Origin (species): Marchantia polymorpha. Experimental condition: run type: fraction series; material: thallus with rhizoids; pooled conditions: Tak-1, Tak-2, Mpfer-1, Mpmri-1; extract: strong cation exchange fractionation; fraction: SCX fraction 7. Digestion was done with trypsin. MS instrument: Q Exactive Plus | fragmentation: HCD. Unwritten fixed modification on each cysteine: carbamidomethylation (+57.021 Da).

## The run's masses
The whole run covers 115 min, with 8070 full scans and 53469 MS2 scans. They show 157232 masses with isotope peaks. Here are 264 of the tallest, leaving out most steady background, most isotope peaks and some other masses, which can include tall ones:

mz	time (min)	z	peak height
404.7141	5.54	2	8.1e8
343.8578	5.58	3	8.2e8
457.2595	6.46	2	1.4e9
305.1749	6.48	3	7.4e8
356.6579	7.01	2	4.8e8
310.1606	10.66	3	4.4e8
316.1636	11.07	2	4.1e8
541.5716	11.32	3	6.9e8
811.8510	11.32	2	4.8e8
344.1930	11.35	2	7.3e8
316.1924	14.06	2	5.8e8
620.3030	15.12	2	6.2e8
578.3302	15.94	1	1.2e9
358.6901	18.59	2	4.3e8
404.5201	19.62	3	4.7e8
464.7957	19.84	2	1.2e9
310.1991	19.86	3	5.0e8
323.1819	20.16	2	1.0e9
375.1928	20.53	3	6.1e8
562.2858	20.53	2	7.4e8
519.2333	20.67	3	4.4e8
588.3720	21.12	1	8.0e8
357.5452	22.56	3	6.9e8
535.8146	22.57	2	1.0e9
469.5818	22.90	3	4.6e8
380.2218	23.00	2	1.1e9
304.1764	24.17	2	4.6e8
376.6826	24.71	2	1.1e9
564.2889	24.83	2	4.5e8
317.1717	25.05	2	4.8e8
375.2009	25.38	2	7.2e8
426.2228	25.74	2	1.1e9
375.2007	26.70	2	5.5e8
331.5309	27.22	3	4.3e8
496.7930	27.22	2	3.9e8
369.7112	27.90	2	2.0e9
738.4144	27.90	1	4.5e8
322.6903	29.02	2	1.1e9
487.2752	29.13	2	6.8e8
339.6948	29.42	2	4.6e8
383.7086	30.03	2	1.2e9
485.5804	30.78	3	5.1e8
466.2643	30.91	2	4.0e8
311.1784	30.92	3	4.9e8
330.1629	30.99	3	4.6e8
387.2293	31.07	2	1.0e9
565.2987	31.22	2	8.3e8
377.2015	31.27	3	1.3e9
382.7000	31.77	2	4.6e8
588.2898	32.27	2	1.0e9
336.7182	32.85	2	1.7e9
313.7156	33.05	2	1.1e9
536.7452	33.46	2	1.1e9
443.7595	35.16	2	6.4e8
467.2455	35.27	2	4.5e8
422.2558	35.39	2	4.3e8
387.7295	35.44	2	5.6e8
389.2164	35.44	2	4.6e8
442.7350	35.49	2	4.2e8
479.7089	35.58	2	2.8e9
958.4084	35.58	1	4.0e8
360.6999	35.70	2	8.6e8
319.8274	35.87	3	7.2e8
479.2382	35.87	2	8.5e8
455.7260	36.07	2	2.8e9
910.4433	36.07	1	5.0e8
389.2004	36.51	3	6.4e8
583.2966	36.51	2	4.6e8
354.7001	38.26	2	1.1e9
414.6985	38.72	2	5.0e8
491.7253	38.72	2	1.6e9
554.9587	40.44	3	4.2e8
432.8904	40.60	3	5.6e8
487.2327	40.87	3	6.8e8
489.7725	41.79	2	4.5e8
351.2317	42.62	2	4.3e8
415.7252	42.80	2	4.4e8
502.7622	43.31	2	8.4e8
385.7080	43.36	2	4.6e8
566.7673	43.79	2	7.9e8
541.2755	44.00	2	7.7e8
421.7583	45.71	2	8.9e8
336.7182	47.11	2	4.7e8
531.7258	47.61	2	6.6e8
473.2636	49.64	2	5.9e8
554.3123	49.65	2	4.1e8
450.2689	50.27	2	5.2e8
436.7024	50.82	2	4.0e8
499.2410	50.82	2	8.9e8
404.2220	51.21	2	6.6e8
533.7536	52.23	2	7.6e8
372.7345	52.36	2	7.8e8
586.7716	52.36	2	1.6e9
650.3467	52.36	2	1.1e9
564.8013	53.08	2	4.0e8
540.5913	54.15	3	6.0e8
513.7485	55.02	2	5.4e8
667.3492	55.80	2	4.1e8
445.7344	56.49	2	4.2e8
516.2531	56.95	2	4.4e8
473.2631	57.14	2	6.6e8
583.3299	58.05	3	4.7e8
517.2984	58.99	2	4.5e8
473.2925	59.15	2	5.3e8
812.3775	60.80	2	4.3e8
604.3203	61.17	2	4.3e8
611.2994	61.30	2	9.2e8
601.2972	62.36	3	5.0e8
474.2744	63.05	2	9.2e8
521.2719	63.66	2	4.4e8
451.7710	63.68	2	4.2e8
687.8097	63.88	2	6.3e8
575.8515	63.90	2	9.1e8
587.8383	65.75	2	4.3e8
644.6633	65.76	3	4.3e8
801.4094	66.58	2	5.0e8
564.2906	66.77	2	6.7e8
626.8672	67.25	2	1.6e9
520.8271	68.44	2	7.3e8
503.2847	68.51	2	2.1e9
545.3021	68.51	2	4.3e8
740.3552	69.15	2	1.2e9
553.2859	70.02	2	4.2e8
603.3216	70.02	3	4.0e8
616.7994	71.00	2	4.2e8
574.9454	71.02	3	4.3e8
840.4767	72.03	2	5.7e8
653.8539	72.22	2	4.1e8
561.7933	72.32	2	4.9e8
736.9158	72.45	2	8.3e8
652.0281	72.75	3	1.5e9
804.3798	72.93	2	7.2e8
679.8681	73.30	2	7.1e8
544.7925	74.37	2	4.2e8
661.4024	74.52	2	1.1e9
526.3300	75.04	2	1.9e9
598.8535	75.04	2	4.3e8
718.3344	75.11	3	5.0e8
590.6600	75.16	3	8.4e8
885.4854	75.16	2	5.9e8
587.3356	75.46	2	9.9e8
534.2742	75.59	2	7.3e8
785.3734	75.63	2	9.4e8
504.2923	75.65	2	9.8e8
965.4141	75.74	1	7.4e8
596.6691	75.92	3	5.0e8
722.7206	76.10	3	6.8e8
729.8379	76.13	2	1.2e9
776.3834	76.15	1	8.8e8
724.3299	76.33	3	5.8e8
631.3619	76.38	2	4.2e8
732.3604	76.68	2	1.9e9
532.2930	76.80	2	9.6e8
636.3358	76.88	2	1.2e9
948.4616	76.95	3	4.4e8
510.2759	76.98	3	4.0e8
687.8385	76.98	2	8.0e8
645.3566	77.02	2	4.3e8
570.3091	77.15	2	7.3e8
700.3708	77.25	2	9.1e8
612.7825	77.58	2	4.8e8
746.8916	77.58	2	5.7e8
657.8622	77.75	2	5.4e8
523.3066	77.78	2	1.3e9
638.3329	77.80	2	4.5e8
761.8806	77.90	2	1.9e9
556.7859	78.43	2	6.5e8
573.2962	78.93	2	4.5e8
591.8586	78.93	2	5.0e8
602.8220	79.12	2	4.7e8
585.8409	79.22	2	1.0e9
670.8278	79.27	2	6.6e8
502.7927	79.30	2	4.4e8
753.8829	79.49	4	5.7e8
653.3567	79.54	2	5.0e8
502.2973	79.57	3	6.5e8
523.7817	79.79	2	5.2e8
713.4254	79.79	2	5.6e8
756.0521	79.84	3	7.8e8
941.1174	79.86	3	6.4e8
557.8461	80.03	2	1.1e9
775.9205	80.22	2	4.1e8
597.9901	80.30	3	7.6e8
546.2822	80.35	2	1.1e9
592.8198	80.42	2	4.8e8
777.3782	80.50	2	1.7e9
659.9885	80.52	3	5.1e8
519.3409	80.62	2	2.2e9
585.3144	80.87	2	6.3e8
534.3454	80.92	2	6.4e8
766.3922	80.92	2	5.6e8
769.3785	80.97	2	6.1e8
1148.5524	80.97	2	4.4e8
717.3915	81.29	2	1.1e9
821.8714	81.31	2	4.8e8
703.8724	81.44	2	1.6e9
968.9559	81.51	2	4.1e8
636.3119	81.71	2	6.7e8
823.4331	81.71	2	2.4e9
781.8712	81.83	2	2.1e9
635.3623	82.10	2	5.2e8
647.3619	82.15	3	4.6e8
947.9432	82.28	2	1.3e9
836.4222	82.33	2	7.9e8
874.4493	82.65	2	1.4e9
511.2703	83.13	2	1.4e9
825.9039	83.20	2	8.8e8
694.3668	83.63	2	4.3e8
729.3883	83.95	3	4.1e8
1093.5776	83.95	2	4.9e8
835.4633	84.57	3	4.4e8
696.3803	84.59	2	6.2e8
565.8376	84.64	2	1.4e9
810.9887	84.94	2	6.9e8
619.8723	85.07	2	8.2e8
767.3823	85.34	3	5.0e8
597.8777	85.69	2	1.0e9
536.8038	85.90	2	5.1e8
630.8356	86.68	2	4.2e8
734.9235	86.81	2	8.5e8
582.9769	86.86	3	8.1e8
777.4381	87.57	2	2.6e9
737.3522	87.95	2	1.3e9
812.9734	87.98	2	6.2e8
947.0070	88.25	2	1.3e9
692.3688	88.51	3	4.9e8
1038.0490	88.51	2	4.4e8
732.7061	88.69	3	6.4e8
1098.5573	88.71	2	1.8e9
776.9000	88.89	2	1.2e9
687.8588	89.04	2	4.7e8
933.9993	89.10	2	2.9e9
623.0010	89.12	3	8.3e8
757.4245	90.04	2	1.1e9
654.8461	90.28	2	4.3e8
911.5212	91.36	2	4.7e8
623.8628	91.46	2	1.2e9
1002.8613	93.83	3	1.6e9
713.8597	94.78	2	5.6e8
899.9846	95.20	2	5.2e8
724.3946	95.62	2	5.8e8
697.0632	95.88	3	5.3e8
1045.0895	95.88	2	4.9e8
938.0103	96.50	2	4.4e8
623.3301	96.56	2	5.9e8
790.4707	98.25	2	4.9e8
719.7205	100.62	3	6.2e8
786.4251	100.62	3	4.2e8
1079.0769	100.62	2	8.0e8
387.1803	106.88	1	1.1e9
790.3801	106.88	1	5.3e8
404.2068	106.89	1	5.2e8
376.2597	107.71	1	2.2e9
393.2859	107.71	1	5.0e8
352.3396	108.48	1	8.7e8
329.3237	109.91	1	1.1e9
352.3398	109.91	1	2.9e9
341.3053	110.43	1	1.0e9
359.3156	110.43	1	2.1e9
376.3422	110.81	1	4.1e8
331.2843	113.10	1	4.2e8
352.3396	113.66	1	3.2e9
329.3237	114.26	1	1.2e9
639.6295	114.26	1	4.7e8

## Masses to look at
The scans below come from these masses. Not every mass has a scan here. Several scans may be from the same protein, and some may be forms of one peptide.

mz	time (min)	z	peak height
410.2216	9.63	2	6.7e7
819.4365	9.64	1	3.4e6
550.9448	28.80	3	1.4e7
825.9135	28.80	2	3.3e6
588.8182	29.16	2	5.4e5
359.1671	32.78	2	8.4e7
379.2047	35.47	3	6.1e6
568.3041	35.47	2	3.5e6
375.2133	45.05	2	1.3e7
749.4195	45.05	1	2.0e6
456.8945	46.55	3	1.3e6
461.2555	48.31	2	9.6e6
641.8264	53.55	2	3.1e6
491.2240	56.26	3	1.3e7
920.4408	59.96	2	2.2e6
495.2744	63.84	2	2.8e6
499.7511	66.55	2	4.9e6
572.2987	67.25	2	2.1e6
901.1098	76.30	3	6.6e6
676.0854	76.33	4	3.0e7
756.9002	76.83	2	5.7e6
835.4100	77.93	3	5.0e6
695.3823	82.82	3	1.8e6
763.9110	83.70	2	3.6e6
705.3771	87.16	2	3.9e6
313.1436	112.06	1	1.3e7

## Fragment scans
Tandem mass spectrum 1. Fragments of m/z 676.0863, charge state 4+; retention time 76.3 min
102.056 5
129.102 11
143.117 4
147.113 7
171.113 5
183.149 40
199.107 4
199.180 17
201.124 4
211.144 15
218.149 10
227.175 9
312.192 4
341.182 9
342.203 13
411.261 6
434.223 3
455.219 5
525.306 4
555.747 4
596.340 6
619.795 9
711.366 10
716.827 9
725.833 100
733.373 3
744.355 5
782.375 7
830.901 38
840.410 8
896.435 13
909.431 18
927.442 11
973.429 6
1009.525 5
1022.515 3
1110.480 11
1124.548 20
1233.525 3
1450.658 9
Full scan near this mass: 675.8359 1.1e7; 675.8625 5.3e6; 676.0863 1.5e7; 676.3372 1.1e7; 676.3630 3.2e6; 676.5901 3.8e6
Ions assigned: y1 +K at 147.113 | y2 +A at 218.149 | y4 +SE at 434.223 | y6 +FY at 744.355 | y8 +ND at 973.429 | y9 +H at 1110.480 | y9²⁺ at 555.747 | y10²⁺ +K at 619.795 | y12 +PD at 1450.658 | y12²⁺ at 725.833 | y13²⁺ +I at 782.375 | y14²⁺ +P at 830.901 | b2 +TP at 199.107 | b3 +I at 312.192 | b4 +V at 411.261 | b5 +N at 525.306 | b6 +A at 596.340 | b7 +D at 711.366 | b8 +E at 840.410 | b9 +S at 927.442 | y1-H2O at 129.102 | y2-NH3 at 201.124 | y12-H2O²⁺ at 716.827 | b9-H2O at 909.431 | b10-H2O at 1022.515 | a2 at 171.113 | int(PI-CO) at 183.149 | int(PI) at 211.144 | int(PDK) at 341.182 | imm(E) at 102.056
Match: TPIVNADESLPIPDKHNDFYSEAK picked at isotope +1 (0.99)
Source protein: Reticulon-like protein (AXG93_2727s1290, A0A176VCV6)

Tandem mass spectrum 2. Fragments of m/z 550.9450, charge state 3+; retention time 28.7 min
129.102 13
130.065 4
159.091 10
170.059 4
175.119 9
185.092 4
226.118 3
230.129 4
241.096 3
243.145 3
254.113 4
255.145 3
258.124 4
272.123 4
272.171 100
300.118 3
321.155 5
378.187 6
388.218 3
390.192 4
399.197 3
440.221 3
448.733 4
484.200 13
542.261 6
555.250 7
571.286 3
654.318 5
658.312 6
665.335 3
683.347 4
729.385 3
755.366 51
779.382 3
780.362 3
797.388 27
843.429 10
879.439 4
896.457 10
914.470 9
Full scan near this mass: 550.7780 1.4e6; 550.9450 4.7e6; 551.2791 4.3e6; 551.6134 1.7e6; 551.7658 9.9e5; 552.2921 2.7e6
Ions assigned: y1 +R at 175.119 | y2 +P at 272.171 | y5 +SPD at 571.286 | y6 +S at 658.312 | y7 +P at 755.366 | y7²⁺ at 378.187 | b2 +KN at 243.145 | b8 at 683.347 | b9 +N at 797.388 | b9²⁺ at 399.197 | b10 +V at 896.457 | b10²⁺ at 448.733 | y2-NH3 at 255.145 | b2-NH3 at 226.118 | b8-H2O at 665.335 | b9-H2O at 779.382 | b9-NH3 at 780.362 | b9-H2O²⁺ at 390.192 | b10-NH3 at 879.439 | b10-NH3²⁺ at 440.221 | int(PS) at 185.092 | int(PSS-H2O) at 254.113 | int(PSS) at 272.123 | int(SPD) at 300.118 | int(PSSPD) at 484.200
Match: KNPGAGGTNVPSSPDPR (0.99)
Source protein: Uncharacterized protein (Mp_3g17240, A0AAF6B1R3)

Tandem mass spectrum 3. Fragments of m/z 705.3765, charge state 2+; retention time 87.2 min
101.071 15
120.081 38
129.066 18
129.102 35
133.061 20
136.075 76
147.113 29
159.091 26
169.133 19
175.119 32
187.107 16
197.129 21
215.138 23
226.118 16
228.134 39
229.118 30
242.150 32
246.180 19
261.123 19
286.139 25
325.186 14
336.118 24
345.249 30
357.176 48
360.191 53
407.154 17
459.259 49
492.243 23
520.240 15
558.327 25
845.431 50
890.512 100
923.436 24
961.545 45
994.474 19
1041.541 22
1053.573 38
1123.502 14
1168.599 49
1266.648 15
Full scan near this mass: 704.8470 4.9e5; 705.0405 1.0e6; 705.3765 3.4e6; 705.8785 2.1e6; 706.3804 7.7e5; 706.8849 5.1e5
Ions assigned: y1 +K at 147.113 | y2 +V at 246.180 | y3 +V at 345.249 | y7 at 890.512 | y8 +Y at 1053.573 | y9 +D at 1168.599 | b2 +AG at 129.066 | b3 +L at 242.150 | b4 +D at 357.176 | b5 +Y at 520.240 | y1-H2O at 129.102 | a2 at 101.071 | a5 at 492.243 | int(LD) at 229.118 | int(PY) at 261.123 | int(GLD) at 286.139 | int(PYV) at 360.191 | int(PYVV) at 459.259 | int(PYVVV) at 558.327 | imm(Y) at 136.075 | imm(W) at 159.091
Match: AGLDYWPYVVVK (0.99)
Source protein: tRNA/rRNA methyltransferase SpoU type domain-containing protein (Mp_5g00030, A0AAF6BD98)

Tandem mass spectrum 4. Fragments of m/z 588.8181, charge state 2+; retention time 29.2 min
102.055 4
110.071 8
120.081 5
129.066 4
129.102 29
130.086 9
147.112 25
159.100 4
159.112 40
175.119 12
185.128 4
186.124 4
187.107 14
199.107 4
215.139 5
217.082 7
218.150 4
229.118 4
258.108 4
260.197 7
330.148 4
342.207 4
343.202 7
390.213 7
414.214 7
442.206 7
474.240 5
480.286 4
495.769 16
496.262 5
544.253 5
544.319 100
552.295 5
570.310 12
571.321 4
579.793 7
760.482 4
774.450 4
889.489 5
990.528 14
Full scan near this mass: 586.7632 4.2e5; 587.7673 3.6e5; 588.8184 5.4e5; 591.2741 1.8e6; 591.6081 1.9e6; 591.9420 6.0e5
Ions assigned: nothing assigned
Match: unknown

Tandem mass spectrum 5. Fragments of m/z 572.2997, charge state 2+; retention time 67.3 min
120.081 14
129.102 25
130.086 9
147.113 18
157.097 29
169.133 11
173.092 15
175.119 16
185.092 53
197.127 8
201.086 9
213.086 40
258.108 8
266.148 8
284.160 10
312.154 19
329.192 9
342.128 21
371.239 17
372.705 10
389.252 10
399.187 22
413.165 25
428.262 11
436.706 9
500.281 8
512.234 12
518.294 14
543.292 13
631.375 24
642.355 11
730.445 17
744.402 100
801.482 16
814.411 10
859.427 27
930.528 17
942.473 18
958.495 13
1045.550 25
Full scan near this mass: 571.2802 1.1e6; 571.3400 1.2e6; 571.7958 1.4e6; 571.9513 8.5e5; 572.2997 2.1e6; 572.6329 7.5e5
Ions assigned: y1 +R at 175.119 | y3 +PV at 371.239 | y4 +E at 500.281 | y6 +PF at 744.402 | y6²⁺ at 372.705 | y7 +D at 859.427 | y8 +V at 958.495 | b2 +SP at 185.092 | b3 +V at 284.160 | b4 +D at 399.187 | b3-H2O at 266.148 | a2 at 157.097 | int(PV-CO) at 169.133 | int(PV) at 197.127 | int(DP) at 213.086 | int(PVD) at 312.154 | imm(F) at 120.081
Match: SPVDPFEPVR picked at isotope +1 (0.99)
Source protein: Anaphase-promoting complex subunit 7 (Mp_5g18630, A0AAF6BJT1)

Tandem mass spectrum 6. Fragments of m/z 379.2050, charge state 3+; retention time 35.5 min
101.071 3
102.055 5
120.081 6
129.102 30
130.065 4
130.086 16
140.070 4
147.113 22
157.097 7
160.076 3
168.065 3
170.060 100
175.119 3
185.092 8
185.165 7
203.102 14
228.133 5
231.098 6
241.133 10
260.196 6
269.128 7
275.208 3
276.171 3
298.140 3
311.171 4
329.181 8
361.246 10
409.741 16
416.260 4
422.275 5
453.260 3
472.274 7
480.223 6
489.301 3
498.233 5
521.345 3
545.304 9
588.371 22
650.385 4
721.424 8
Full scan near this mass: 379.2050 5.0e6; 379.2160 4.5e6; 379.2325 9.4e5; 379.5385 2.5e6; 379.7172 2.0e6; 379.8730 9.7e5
Ions assigned: y1 +K at 147.113 | y2 +K at 275.208 | y3 +F at 422.275 | y4 +V at 521.345 | y5 +E at 650.385 | y6 +A at 721.424 | y7²⁺ +P at 409.741 | y8²⁺ +S at 453.260 | b2 +TE at 231.098 | y1-H2O at 129.102 | y1-NH3 at 130.086 | a2 at 203.102 | int(PAE) at 298.140 | imm(E) at 102.055 | imm(F) at 120.081
Match: TESPAEVFKK (0.99)
Source protein: UEV domain-containing protein (AXG93_4697s1290, A0A176VQB4)

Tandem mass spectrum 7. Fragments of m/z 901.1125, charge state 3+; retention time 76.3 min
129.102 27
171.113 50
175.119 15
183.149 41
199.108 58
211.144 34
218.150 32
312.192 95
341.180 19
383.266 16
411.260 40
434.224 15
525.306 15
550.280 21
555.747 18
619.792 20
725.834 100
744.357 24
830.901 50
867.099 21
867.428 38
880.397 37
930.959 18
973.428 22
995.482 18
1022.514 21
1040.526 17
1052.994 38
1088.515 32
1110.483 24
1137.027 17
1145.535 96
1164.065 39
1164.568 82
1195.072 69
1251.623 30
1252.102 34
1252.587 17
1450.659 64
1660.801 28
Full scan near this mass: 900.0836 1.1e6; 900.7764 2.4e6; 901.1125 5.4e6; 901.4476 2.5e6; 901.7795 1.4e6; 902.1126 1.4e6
Ions assigned: y2 +AK at 218.150 | y4 +SE at 434.224 | y6 +FY at 744.357 | y8 +ND at 973.428 | y9 +H at 1110.483 | y9²⁺ at 555.747 | y10²⁺ +K at 619.792 | y12 +PD at 1450.659 | y12²⁺ at 725.834 | y14 +PI at 1660.801 | y14²⁺ at 830.901 | y16²⁺ +SL at 930.959 | y17²⁺ +E at 995.482 | y18²⁺ +D at 1052.994 | y19²⁺ +A at 1088.515 | y20²⁺ +N at 1145.535 | y21²⁺ +V at 1195.072 | y23³⁺ +PI at 867.099 | b2 +TP at 199.108 | b3 +I at 312.192 | b4 +V at 411.260 | b5 +N at 525.306 | b10 at 1040.526 | y1-H2O at 129.102 | y20-NH3²⁺ at 1137.027 | b10-H2O at 1022.514 | a2 at 171.113 | a4 at 383.266 | int(PI-CO) at 183.149 | int(PI) at 211.144 | int(PDK) at 341.180 | y23³⁺ isotope at 867.428
Match: TPIVNADESLPIPDKHNDFYSEAK picked at isotope +1 (0.99)
Source protein: Reticulon-like protein (AXG93_2727s1290, A0A176VCV6)

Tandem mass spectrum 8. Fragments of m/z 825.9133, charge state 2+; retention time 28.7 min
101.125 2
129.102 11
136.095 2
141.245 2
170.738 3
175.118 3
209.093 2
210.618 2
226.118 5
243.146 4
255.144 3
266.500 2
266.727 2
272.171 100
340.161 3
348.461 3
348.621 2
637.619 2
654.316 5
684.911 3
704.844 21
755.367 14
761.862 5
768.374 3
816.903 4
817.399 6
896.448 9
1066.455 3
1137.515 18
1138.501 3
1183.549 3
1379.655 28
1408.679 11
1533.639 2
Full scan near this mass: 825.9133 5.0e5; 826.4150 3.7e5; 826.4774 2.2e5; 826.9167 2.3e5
Same neutral mass as scan 2, at another charge and at about the same time. Recurring here: scan 2's b2, b10, y1, y2 and y7.
Ions assigned: y1 +R at 175.118 | y2 +P at 272.171 | y7 at 755.367 | y12 at 1183.549 | y15 +PGA at 1408.679 | y15²⁺ at 704.844 | y16²⁺ +N at 761.862 | b2 +KN at 243.146 | b10 at 896.448 | b15 at 1379.655 | y2-NH3 at 255.144 | b2-NH3 at 226.118 | prec-H2O²⁺ at 816.903 | prec-NH3²⁺ at 817.399 | int(NPGA) at 340.161
Match: KNPGAGGTNVPSSPDPR (0.90)
Source protein: Uncharacterized protein (Mp_3g17240, A0AAF6B1R3)

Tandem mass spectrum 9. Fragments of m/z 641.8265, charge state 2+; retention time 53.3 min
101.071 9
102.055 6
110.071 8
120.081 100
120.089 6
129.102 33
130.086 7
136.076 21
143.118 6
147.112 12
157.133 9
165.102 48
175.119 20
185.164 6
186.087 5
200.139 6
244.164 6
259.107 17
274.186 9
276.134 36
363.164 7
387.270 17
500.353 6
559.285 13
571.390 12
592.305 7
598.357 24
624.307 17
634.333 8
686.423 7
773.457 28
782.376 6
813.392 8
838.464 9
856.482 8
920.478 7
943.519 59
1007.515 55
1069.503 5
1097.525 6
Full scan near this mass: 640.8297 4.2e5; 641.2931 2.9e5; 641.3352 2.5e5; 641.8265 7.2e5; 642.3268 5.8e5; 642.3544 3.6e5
Ions assigned: y1 +R at 175.119 | y2 +V at 274.186 | y3 +I at 387.270 | y4 +I at 500.353 | y5 +A at 571.390 | y6 +D at 686.423 | y7 +S at 773.457 | y8 +M[Oxidation] at 920.478 | y9 +S at 1007.515 | b2 +FQ at 276.134 | b3 +S at 363.164 | y8-CH4SO at 856.482 | y9-CH4SO at 943.519 | y10-H2O²⁺ at 559.285 | b2-NH3 at 259.107 | imm(Q) at 101.071 | imm(F) at 120.081
Match: FQSM[Oxidation]SDAIIVR (0.99)
Source protein: Uncharacterized protein (Mp_3g17240, A0AAF6B1R3)

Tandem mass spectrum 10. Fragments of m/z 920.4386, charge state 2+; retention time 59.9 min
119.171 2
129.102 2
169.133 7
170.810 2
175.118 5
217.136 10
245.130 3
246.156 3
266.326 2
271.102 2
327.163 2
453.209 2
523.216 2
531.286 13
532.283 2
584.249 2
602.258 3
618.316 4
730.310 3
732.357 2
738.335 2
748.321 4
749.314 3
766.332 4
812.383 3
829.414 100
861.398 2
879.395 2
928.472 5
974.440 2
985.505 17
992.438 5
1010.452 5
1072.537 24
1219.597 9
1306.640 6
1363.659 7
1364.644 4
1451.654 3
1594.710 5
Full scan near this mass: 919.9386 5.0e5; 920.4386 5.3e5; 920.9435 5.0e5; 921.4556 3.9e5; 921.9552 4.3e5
Ions assigned: y1 +R at 175.118 | y2 +A at 246.156 | y5 +PST at 531.286 | y6 +S at 618.316 | y7 +N at 732.357 | y8 +P at 829.414 | y9 +V at 928.472 | y10 +G at 985.505 | y11 +S at 1072.537 | y12 +F at 1219.597 | y13 +S at 1306.640 | y14 +G at 1363.659 | b2 +LM at 245.130 | b11 at 1010.452 | y8-NH3 at 812.383 | b7-H2O at 602.258 | b8-H2O at 749.314 | b11-H2O at 992.438 | a2 at 217.136
Match: LMSGSGSFSGVPNSPSTAR picked at isotope +1 (0.99)
Source protein: Uncharacterized protein (Mp_3g17240, A0AAF6B1R3)

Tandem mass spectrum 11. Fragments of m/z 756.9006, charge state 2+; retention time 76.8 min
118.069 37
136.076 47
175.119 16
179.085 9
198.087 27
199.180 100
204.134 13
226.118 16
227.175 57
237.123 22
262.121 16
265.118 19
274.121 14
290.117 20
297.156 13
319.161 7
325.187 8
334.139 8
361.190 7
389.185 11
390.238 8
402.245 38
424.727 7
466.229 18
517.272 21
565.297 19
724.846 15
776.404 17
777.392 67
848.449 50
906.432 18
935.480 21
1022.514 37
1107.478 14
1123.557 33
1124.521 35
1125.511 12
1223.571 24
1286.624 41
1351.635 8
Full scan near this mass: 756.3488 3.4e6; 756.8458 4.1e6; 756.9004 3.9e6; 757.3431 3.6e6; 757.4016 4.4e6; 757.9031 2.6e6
Ions assigned: y2 +GK at 204.134 | y3 +D at 319.161 | y4 +F at 466.229 | y5 +V at 565.297 | y8 +PSV at 848.449 | y8²⁺ at 424.727 | y9 +S at 935.480 | y10 +S at 1022.514 | y11 +T at 1123.557 | y12 +Y at 1286.624 | b2 +LI at 227.175 | b3 +Y at 390.238 | a2 at 199.180 | int(YT-CO) at 237.123 | int(YT) at 265.118 | imm(Y) at 136.076
Match: LIYTSSPSVVFDGK (0.99)
Source protein: Reticulon-like protein (AXG93_2727s1290, A0A176VCV6)

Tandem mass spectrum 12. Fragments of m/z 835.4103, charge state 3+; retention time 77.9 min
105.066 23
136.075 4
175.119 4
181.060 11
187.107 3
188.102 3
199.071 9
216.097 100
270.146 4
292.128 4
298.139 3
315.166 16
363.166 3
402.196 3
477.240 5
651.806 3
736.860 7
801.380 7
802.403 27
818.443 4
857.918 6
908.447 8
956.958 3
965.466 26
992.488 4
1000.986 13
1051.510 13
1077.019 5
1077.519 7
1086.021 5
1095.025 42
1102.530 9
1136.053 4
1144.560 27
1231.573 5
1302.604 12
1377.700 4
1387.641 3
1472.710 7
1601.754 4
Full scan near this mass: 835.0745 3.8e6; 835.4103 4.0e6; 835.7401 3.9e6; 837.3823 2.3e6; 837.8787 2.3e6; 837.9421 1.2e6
Ions assigned: y1 +R at 175.119 | y5 at 477.240 | y8 +PVE at 802.403 | y9 +Y at 965.466 | y10 +H at 1102.530 | y11 +E at 1231.573 | y12 +A at 1302.604 | y12²⁺ at 651.806 | y14 +GI at 1472.710 | y14²⁺ at 736.860 | y15 +E at 1601.754 | y15²⁺ at 801.380 | y16²⁺ +L at 857.918 | y17²⁺ +T at 908.447 | y19²⁺ +AN at 1000.986 | y20²⁺ +T at 1051.510 | y21²⁺ +S at 1095.025 | y22²⁺ +V at 1144.560 | b2 +SQ at 216.097 | b3 +V at 315.166 | b4 +S at 402.196 | y18-NH3²⁺ at 956.958 | y21-H2O²⁺ at 1086.021 | y22-NH3²⁺ at 1136.053 | b2-NH3 at 199.071 | b3-NH3 at 298.139 | a2 at 188.102 | int(VS) at 187.107 | imm(Y) at 136.075
Match: SQVSTANTLEGIAEHYPVESAGSR picked at isotope +1 (0.99)
Source protein: Uncharacterized protein (Mp_7g03290, A0AAF6BVP6)

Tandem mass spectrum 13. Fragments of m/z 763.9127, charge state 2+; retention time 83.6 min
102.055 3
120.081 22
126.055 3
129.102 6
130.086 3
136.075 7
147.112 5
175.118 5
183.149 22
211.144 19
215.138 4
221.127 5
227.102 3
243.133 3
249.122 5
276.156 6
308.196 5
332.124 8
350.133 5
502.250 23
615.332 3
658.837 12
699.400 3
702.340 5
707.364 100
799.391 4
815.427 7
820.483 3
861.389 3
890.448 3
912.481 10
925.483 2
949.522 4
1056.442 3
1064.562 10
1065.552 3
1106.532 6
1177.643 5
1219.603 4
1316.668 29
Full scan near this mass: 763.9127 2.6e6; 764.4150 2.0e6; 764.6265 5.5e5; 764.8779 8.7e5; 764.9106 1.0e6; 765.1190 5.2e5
Ions assigned: y1 +K at 147.112 | y2 +E at 276.156 | y4 +PE at 502.250 | y5 +I at 615.332 | y9 at 1106.532 | y11 +PL at 1316.668 | y11²⁺ at 658.837 | y12²⁺ +P at 707.364 | b2 +IP at 211.144 | b3 +P at 308.196 | b8 at 912.481 | y1-H2O at 129.102 | y1-NH3 at 130.086 | a2 at 183.149 | int(PE) at 227.102 | int(PLSEFQ) at 702.340 | imm(E) at 102.055 | imm(F) at 120.081
Match: IPPLSEFQIPEEK (0.99)
Source protein: Reticulon-like protein (AXG93_2727s1290, A0A176VCV6)

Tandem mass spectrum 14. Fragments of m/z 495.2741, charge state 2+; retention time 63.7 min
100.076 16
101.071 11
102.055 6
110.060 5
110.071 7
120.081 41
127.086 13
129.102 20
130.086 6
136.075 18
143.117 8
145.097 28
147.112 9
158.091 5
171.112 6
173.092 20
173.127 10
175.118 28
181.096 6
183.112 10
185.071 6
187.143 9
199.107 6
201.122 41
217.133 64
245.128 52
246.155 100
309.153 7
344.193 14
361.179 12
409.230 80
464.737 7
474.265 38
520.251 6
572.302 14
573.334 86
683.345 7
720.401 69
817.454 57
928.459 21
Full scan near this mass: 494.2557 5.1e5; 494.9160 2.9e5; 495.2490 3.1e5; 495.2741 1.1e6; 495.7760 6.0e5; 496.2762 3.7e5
Ions assigned: y1 +R at 175.118 | y2 +A at 246.155 | y3 +D at 361.179 | y4 +L at 474.265 | y5 +V at 573.334 | y6 +F at 720.401 | y7 +P at 817.454 | y7²⁺ at 409.230 | b2 +AT at 173.092 | y1-NH3 at 158.091 | a2 at 145.097 | int(TP-CO) at 171.112 | int(TP-H2O) at 181.096 | int(TP) at 199.107 | int(PF-CO) at 217.133 | int(PF) at 245.128 | int(PFV) at 344.193 | int(PFVLD) at 572.302 | imm(F) at 120.081
Match: ATPFVLDAR (0.99)
Source protein: Uncharacterized protein (AXG93_2396s1010, A0A176VD77)

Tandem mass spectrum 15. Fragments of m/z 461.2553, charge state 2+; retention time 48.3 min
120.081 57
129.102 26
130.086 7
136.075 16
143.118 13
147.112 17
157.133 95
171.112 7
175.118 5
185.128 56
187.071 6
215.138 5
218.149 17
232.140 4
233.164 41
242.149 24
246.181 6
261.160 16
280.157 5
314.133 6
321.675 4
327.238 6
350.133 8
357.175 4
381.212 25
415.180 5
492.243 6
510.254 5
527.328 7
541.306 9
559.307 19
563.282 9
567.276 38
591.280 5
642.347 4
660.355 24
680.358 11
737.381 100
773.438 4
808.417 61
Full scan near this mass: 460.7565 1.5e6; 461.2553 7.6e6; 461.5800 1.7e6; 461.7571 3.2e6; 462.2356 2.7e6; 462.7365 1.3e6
Ions assigned: y1 +K at 147.112 | y2 +A at 218.149 | y3 +Y at 381.212 | y4 +E at 510.254 | y5 +G at 567.276 | y6 +L at 680.358 | y7 +G at 737.381 | y8 +A at 808.417 | b2 +LA at 185.128 | b3 +G at 242.149 | y1-H2O at 129.102 | y1-NH3 at 130.086 | y4-H2O at 492.243 | a2 at 157.133 | int(GL-CO) at 143.118 | int(GL) at 171.112 | int(GE) at 187.071 | int(GEY) at 350.133 | int(GLGE) at 357.175 | imm(Y) at 136.075
Match: LAGLGEYAK (0.99)
Source protein: tRNA/rRNA methyltransferase SpoU type domain-containing protein (Mp_5g00030, A0AAF6BD98)

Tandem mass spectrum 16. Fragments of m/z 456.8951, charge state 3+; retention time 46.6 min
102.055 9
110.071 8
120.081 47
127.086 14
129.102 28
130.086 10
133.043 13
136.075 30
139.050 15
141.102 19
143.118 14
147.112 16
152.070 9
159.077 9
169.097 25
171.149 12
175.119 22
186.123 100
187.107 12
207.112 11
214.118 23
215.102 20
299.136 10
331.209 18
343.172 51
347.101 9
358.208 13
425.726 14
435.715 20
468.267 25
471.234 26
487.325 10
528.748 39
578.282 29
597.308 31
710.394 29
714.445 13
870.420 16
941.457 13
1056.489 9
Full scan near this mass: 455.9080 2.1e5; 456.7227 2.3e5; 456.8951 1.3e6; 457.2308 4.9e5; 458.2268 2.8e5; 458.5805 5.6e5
Ions assigned: y1 +R at 175.119 | y3 +GV at 331.209 | y4 +H at 468.267 | y5 +E at 597.308 | y6 +I at 710.394 | y7 +C at 870.420 | y7²⁺ at 435.715 | y8 +A at 941.457 | y8²⁺ at 471.234 | y9 +D at 1056.489 | y9²⁺ at 528.748 | y10²⁺ +V at 578.282 | b2 +NV at 214.118 | a2 at 186.123 | int(VD-CO) at 187.107 | int(VD) at 215.102 | int(DAC) at 347.101 | imm(E) at 102.055 | imm(H) at 110.071 | imm(C(cam)) at 133.043
Match: NVVDACIEHGVR (0.99)
Source protein: Reticulon-like protein (AXG93_2727s1290, A0A176VCV6)

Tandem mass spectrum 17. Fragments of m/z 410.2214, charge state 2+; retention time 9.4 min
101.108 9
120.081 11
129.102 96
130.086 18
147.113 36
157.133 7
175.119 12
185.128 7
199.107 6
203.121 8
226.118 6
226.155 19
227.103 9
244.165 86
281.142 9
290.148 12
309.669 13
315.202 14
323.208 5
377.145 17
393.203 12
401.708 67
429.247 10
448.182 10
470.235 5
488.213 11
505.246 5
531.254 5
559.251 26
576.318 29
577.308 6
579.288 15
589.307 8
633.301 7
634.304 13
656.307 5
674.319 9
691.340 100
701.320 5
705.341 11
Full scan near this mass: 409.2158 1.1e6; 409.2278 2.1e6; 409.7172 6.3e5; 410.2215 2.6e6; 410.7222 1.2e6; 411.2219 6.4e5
Ions assigned: y1 +K at 147.113 | y2 +P at 244.165 | y3 +A at 315.202 | y4 +N at 429.247 | y5 +F at 576.318 | y6 +D at 691.340 | b4 at 505.246 | y1-H2O at 129.102 | y1-NH3 at 130.086 | y2-H2O at 226.155 | y6-NH3 at 674.319 | b2-H2O at 226.118 | b2-NH3 at 227.103 | b4-NH3 at 488.213 | b5-NH3 at 559.251 | b6-NH3 at 656.307 | a1 at 101.108 | prec-NH3²⁺ at 401.708 | int(DFN) at 377.145 | int(DFNA) at 448.182 | imm(F) at 120.081
Match: KDFNAPK (0.99)
Source protein: Plectin/eS10 N-terminal domain-containing protein (AXG93_773s1910, A0A176WA08)

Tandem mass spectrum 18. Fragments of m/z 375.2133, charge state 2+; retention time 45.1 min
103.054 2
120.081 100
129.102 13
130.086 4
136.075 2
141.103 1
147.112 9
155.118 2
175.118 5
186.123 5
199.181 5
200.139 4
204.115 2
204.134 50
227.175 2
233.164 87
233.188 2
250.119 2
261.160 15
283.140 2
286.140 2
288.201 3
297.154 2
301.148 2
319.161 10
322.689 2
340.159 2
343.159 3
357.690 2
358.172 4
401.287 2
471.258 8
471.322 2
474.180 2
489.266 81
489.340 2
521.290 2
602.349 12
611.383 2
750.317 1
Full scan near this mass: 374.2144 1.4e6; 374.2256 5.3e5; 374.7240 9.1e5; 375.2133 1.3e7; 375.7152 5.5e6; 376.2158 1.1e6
Ions assigned: y1 +K at 147.112 | y2 +G at 204.134 | y3 +D at 319.161 | y5 +IG at 489.266 | y6 +I at 602.349 | b2 +FI at 261.160 | y1-H2O at 129.102 | y1-NH3 at 130.086 | y2-H2O at 186.123 | y3-H2O at 301.148 | y4-H2O at 358.172 | y5-H2O at 471.258 | a2 at 233.164 | int(II-CO) at 199.181 | int(II) at 227.175 | int(IGD) at 286.140 | int(IGDG) at 343.159 | imm(F) at 120.081
Match: FIIGDGK (0.98)
Source protein: Reticulon-like protein (AXG93_2727s1290, A0A176VCV6)

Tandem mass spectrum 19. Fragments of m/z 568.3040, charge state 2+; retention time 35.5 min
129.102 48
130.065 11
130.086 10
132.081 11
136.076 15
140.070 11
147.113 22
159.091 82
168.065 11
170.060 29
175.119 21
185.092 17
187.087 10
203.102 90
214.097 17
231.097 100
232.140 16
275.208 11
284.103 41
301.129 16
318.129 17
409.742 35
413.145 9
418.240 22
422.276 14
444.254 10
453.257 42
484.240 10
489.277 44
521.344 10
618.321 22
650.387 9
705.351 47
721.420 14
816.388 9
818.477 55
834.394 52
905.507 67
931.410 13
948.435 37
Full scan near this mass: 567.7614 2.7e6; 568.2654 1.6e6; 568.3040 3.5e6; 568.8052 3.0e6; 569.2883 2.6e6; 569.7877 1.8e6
The same neutral mass as scan 6, at another charge and at about the same time. The peaks in common include scan 6's y1, y2, y3, y4, y5, y6, y7²⁺ and y8²⁺.
Ions assigned: y1 +K at 147.113 | y2 +K at 275.208 | y3 +F at 422.276 | y4 +V at 521.344 | y5 +E at 650.387 | y6 +A at 721.420 | y7 +P at 818.477 | y7²⁺ at 409.742 | y8 +S at 905.507 | y8²⁺ at 453.257 | b2 +TE at 231.097 | b3 +S at 318.129 | y1-H2O at 129.102 | y1-NH3 at 130.086 | y8-H2O²⁺ at 444.254 | a2 at 203.102 | int(SP) at 185.092
Match: TESPAEVFKK (0.99)
Source protein: UEV domain-containing protein (AXG93_4697s1290, A0A176VQB4)
Likely interfering peptide: WNESEASVGR [z=2] - y1 at 175.119 | y2 at 232.140 | b2 at 301.129 | y4 at 418.240 | y5 at 489.277 | y6 at 618.321 | y7 at 705.351 | y8 at 834.394 | y9 at 948.435

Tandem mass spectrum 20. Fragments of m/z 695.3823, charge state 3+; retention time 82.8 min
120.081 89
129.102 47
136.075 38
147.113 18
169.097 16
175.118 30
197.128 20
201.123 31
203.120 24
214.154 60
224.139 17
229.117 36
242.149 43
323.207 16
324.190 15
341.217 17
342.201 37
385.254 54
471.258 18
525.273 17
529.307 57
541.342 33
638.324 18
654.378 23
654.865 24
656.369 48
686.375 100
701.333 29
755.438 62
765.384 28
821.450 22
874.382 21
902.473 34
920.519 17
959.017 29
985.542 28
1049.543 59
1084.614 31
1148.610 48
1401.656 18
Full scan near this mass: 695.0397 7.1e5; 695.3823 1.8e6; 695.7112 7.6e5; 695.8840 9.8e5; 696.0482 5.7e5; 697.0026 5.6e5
Ions assigned: y1 +R at 175.118 | y5 at 529.307 | y8 +DDD at 874.382 | y13 at 1401.656 | y13²⁺ at 701.333 | y14²⁺ +K at 765.384 | b2 +ID at 229.117 | b3 +I at 342.201 | b3-H2O at 324.190 | a2 at 201.123
Match: IDILVKPLGLM[Oxidation]DDDPASVR picked at isotope +1 (0.85); another sequence or form (0.15)
Source protein: Uncharacterized protein (AXG93_2396s1010, A0A176VD77)

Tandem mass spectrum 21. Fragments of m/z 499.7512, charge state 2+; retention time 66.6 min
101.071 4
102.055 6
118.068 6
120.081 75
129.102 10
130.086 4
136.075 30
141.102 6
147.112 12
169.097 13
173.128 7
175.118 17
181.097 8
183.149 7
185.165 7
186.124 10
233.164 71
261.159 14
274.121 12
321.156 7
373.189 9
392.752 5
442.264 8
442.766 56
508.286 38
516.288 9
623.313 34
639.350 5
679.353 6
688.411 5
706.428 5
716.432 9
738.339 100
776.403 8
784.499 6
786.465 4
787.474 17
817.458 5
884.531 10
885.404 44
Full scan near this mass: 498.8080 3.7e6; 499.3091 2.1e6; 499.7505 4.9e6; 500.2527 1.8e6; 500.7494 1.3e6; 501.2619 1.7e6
Ions assigned: y1 +R at 175.118 | y4 +GLY at 508.286 | y5 +D at 623.313 | y6 +D at 738.339 | y7 +F at 885.404 | b2 +LF at 261.159 | y2-NH3 at 321.156 | a2 at 233.164 | imm(F) at 120.081 | imm(Y) at 136.075
Match: LFDDGLYR (0.99)
Source protein: Uncharacterized protein (Mp_7g03290, A0AAF6BVP6)

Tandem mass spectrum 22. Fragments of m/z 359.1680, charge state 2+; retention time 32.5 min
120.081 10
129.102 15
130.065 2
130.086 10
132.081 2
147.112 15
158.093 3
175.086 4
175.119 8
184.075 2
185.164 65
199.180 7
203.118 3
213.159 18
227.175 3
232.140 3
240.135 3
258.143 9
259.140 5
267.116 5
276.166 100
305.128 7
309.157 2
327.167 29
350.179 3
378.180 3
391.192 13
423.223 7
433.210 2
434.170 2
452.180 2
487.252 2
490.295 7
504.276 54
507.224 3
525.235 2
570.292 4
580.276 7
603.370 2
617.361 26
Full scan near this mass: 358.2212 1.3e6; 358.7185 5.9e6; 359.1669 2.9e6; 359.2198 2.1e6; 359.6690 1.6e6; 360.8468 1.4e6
Ions assigned: nothing assigned
Match: no peptide assigned

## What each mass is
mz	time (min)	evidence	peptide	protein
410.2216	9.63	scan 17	KDFNAPK	Plectin/eS10 N-terminal domain-containing protein (A0A176WA08)
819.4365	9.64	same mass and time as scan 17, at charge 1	KDFNAPK	Plectin/eS10 N-terminal domain-containing protein (A0A176WA08)
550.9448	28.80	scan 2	KNPGAGGTNVPSSPDPR	Uncharacterized protein (A0AAF6B1R3)
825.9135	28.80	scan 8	KNPGAGGTNVPSSPDPR	Uncharacterized protein (A0AAF6B1R3)
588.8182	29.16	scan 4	unknown	-
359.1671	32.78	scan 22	unknown	-
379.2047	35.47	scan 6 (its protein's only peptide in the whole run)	TESPAEVFKK	UEV domain-containing protein (A0A176VQB4) (rests on one peptide)
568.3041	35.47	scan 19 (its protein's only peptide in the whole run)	TESPAEVFKK	UEV domain-containing protein (A0A176VQB4) (rests on one peptide)
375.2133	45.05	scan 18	FIIGDGK	Reticulon-like protein (A0A176VCV6)
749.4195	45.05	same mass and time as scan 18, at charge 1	FIIGDGK	Reticulon-like protein (A0A176VCV6)
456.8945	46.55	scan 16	NVVDACIEHGVR	Reticulon-like protein (A0A176VCV6)
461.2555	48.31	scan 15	LAGLGEYAK	tRNA/rRNA methyltransferase SpoU type domain-containing protein (A0AAF6BD98)
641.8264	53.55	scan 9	FQSM[Oxidation]SDAIIVR	Uncharacterized protein (A0AAF6B1R3)
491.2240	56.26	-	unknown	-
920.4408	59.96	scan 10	LMSGSGSFSGVPNSPSTAR picked at isotope +1	Uncharacterized protein (A0AAF6B1R3)
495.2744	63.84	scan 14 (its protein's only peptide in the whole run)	ATPFVLDAR	Uncharacterized protein (A0A176VD77) (rests on one peptide)
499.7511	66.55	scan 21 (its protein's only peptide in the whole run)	LFDDGLYR	Uncharacterized protein (A0AAF6BVP6) (rests on one peptide)
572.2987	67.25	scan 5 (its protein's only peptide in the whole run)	SPVDPFEPVR picked at isotope +1	Anaphase-promoting complex subunit 7 (A0AAF6BJT1) (rests on one peptide)
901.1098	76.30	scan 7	TPIVNADESLPIPDKHNDFYSEAK picked at isotope +1	Reticulon-like protein (A0A176VCV6)
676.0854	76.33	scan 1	TPIVNADESLPIPDKHNDFYSEAK picked at isotope +1	Reticulon-like protein (A0A176VCV6)
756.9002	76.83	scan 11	LIYTSSPSVVFDGK	Reticulon-like protein (A0A176VCV6)
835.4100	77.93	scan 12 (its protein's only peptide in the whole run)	SQVSTANTLEGIAEHYPVESAGSR picked at isotope +1	Uncharacterized protein (A0AAF6BVP6) (rests on one peptide)
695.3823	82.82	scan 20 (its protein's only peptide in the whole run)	IDILVKPLGLM[Oxidation]DDDPASVR picked at isotope +1	Uncharacterized protein (A0A176VD77) (rests on one peptide)
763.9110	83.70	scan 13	IPPLSEFQIPEEK	Reticulon-like protein (A0A176VCV6)
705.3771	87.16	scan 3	AGLDYWPYVVVK	tRNA/rRNA methyltransferase SpoU type domain-containing protein (A0AAF6BD98)
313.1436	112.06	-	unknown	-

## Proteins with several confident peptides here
- Scans 1, 7, 11, 13, 16 and 18: 5 peptides of Reticulon-like protein (AXG93_2727s1290, A0A176VCV6). These scans cover residues 111-122, 124-161, 210-216 and 451-463 of its 569 residues.
- Scans 2, 8, 9 and 10: 3 peptides of Uncharacterized protein (Mp_3g17240, A0AAF6B1R3). These scans cover residues 82-92, 145-163 and 246-262 of its 273 residues.
- Scans 3 and 15: 2 peptides of tRNA/rRNA methyltransferase SpoU type domain-containing protein (Mp_5g00030, A0AAF6BD98). These scans cover residues 106-114 and 167-178 of its 305 residues.
- Scans 12 and 21: 2 peptides of Uncharacterized protein (Mp_7g03290, A0AAF6BVP6). These scans cover residues 437-444 and 607-630 of its 662 residues.
- Scans 14 and 20: 2 peptides of Uncharacterized protein (AXG93_2396s1010, A0A176VD77). These scans cover residues 694-702 and 981-999 of its 1408 residues.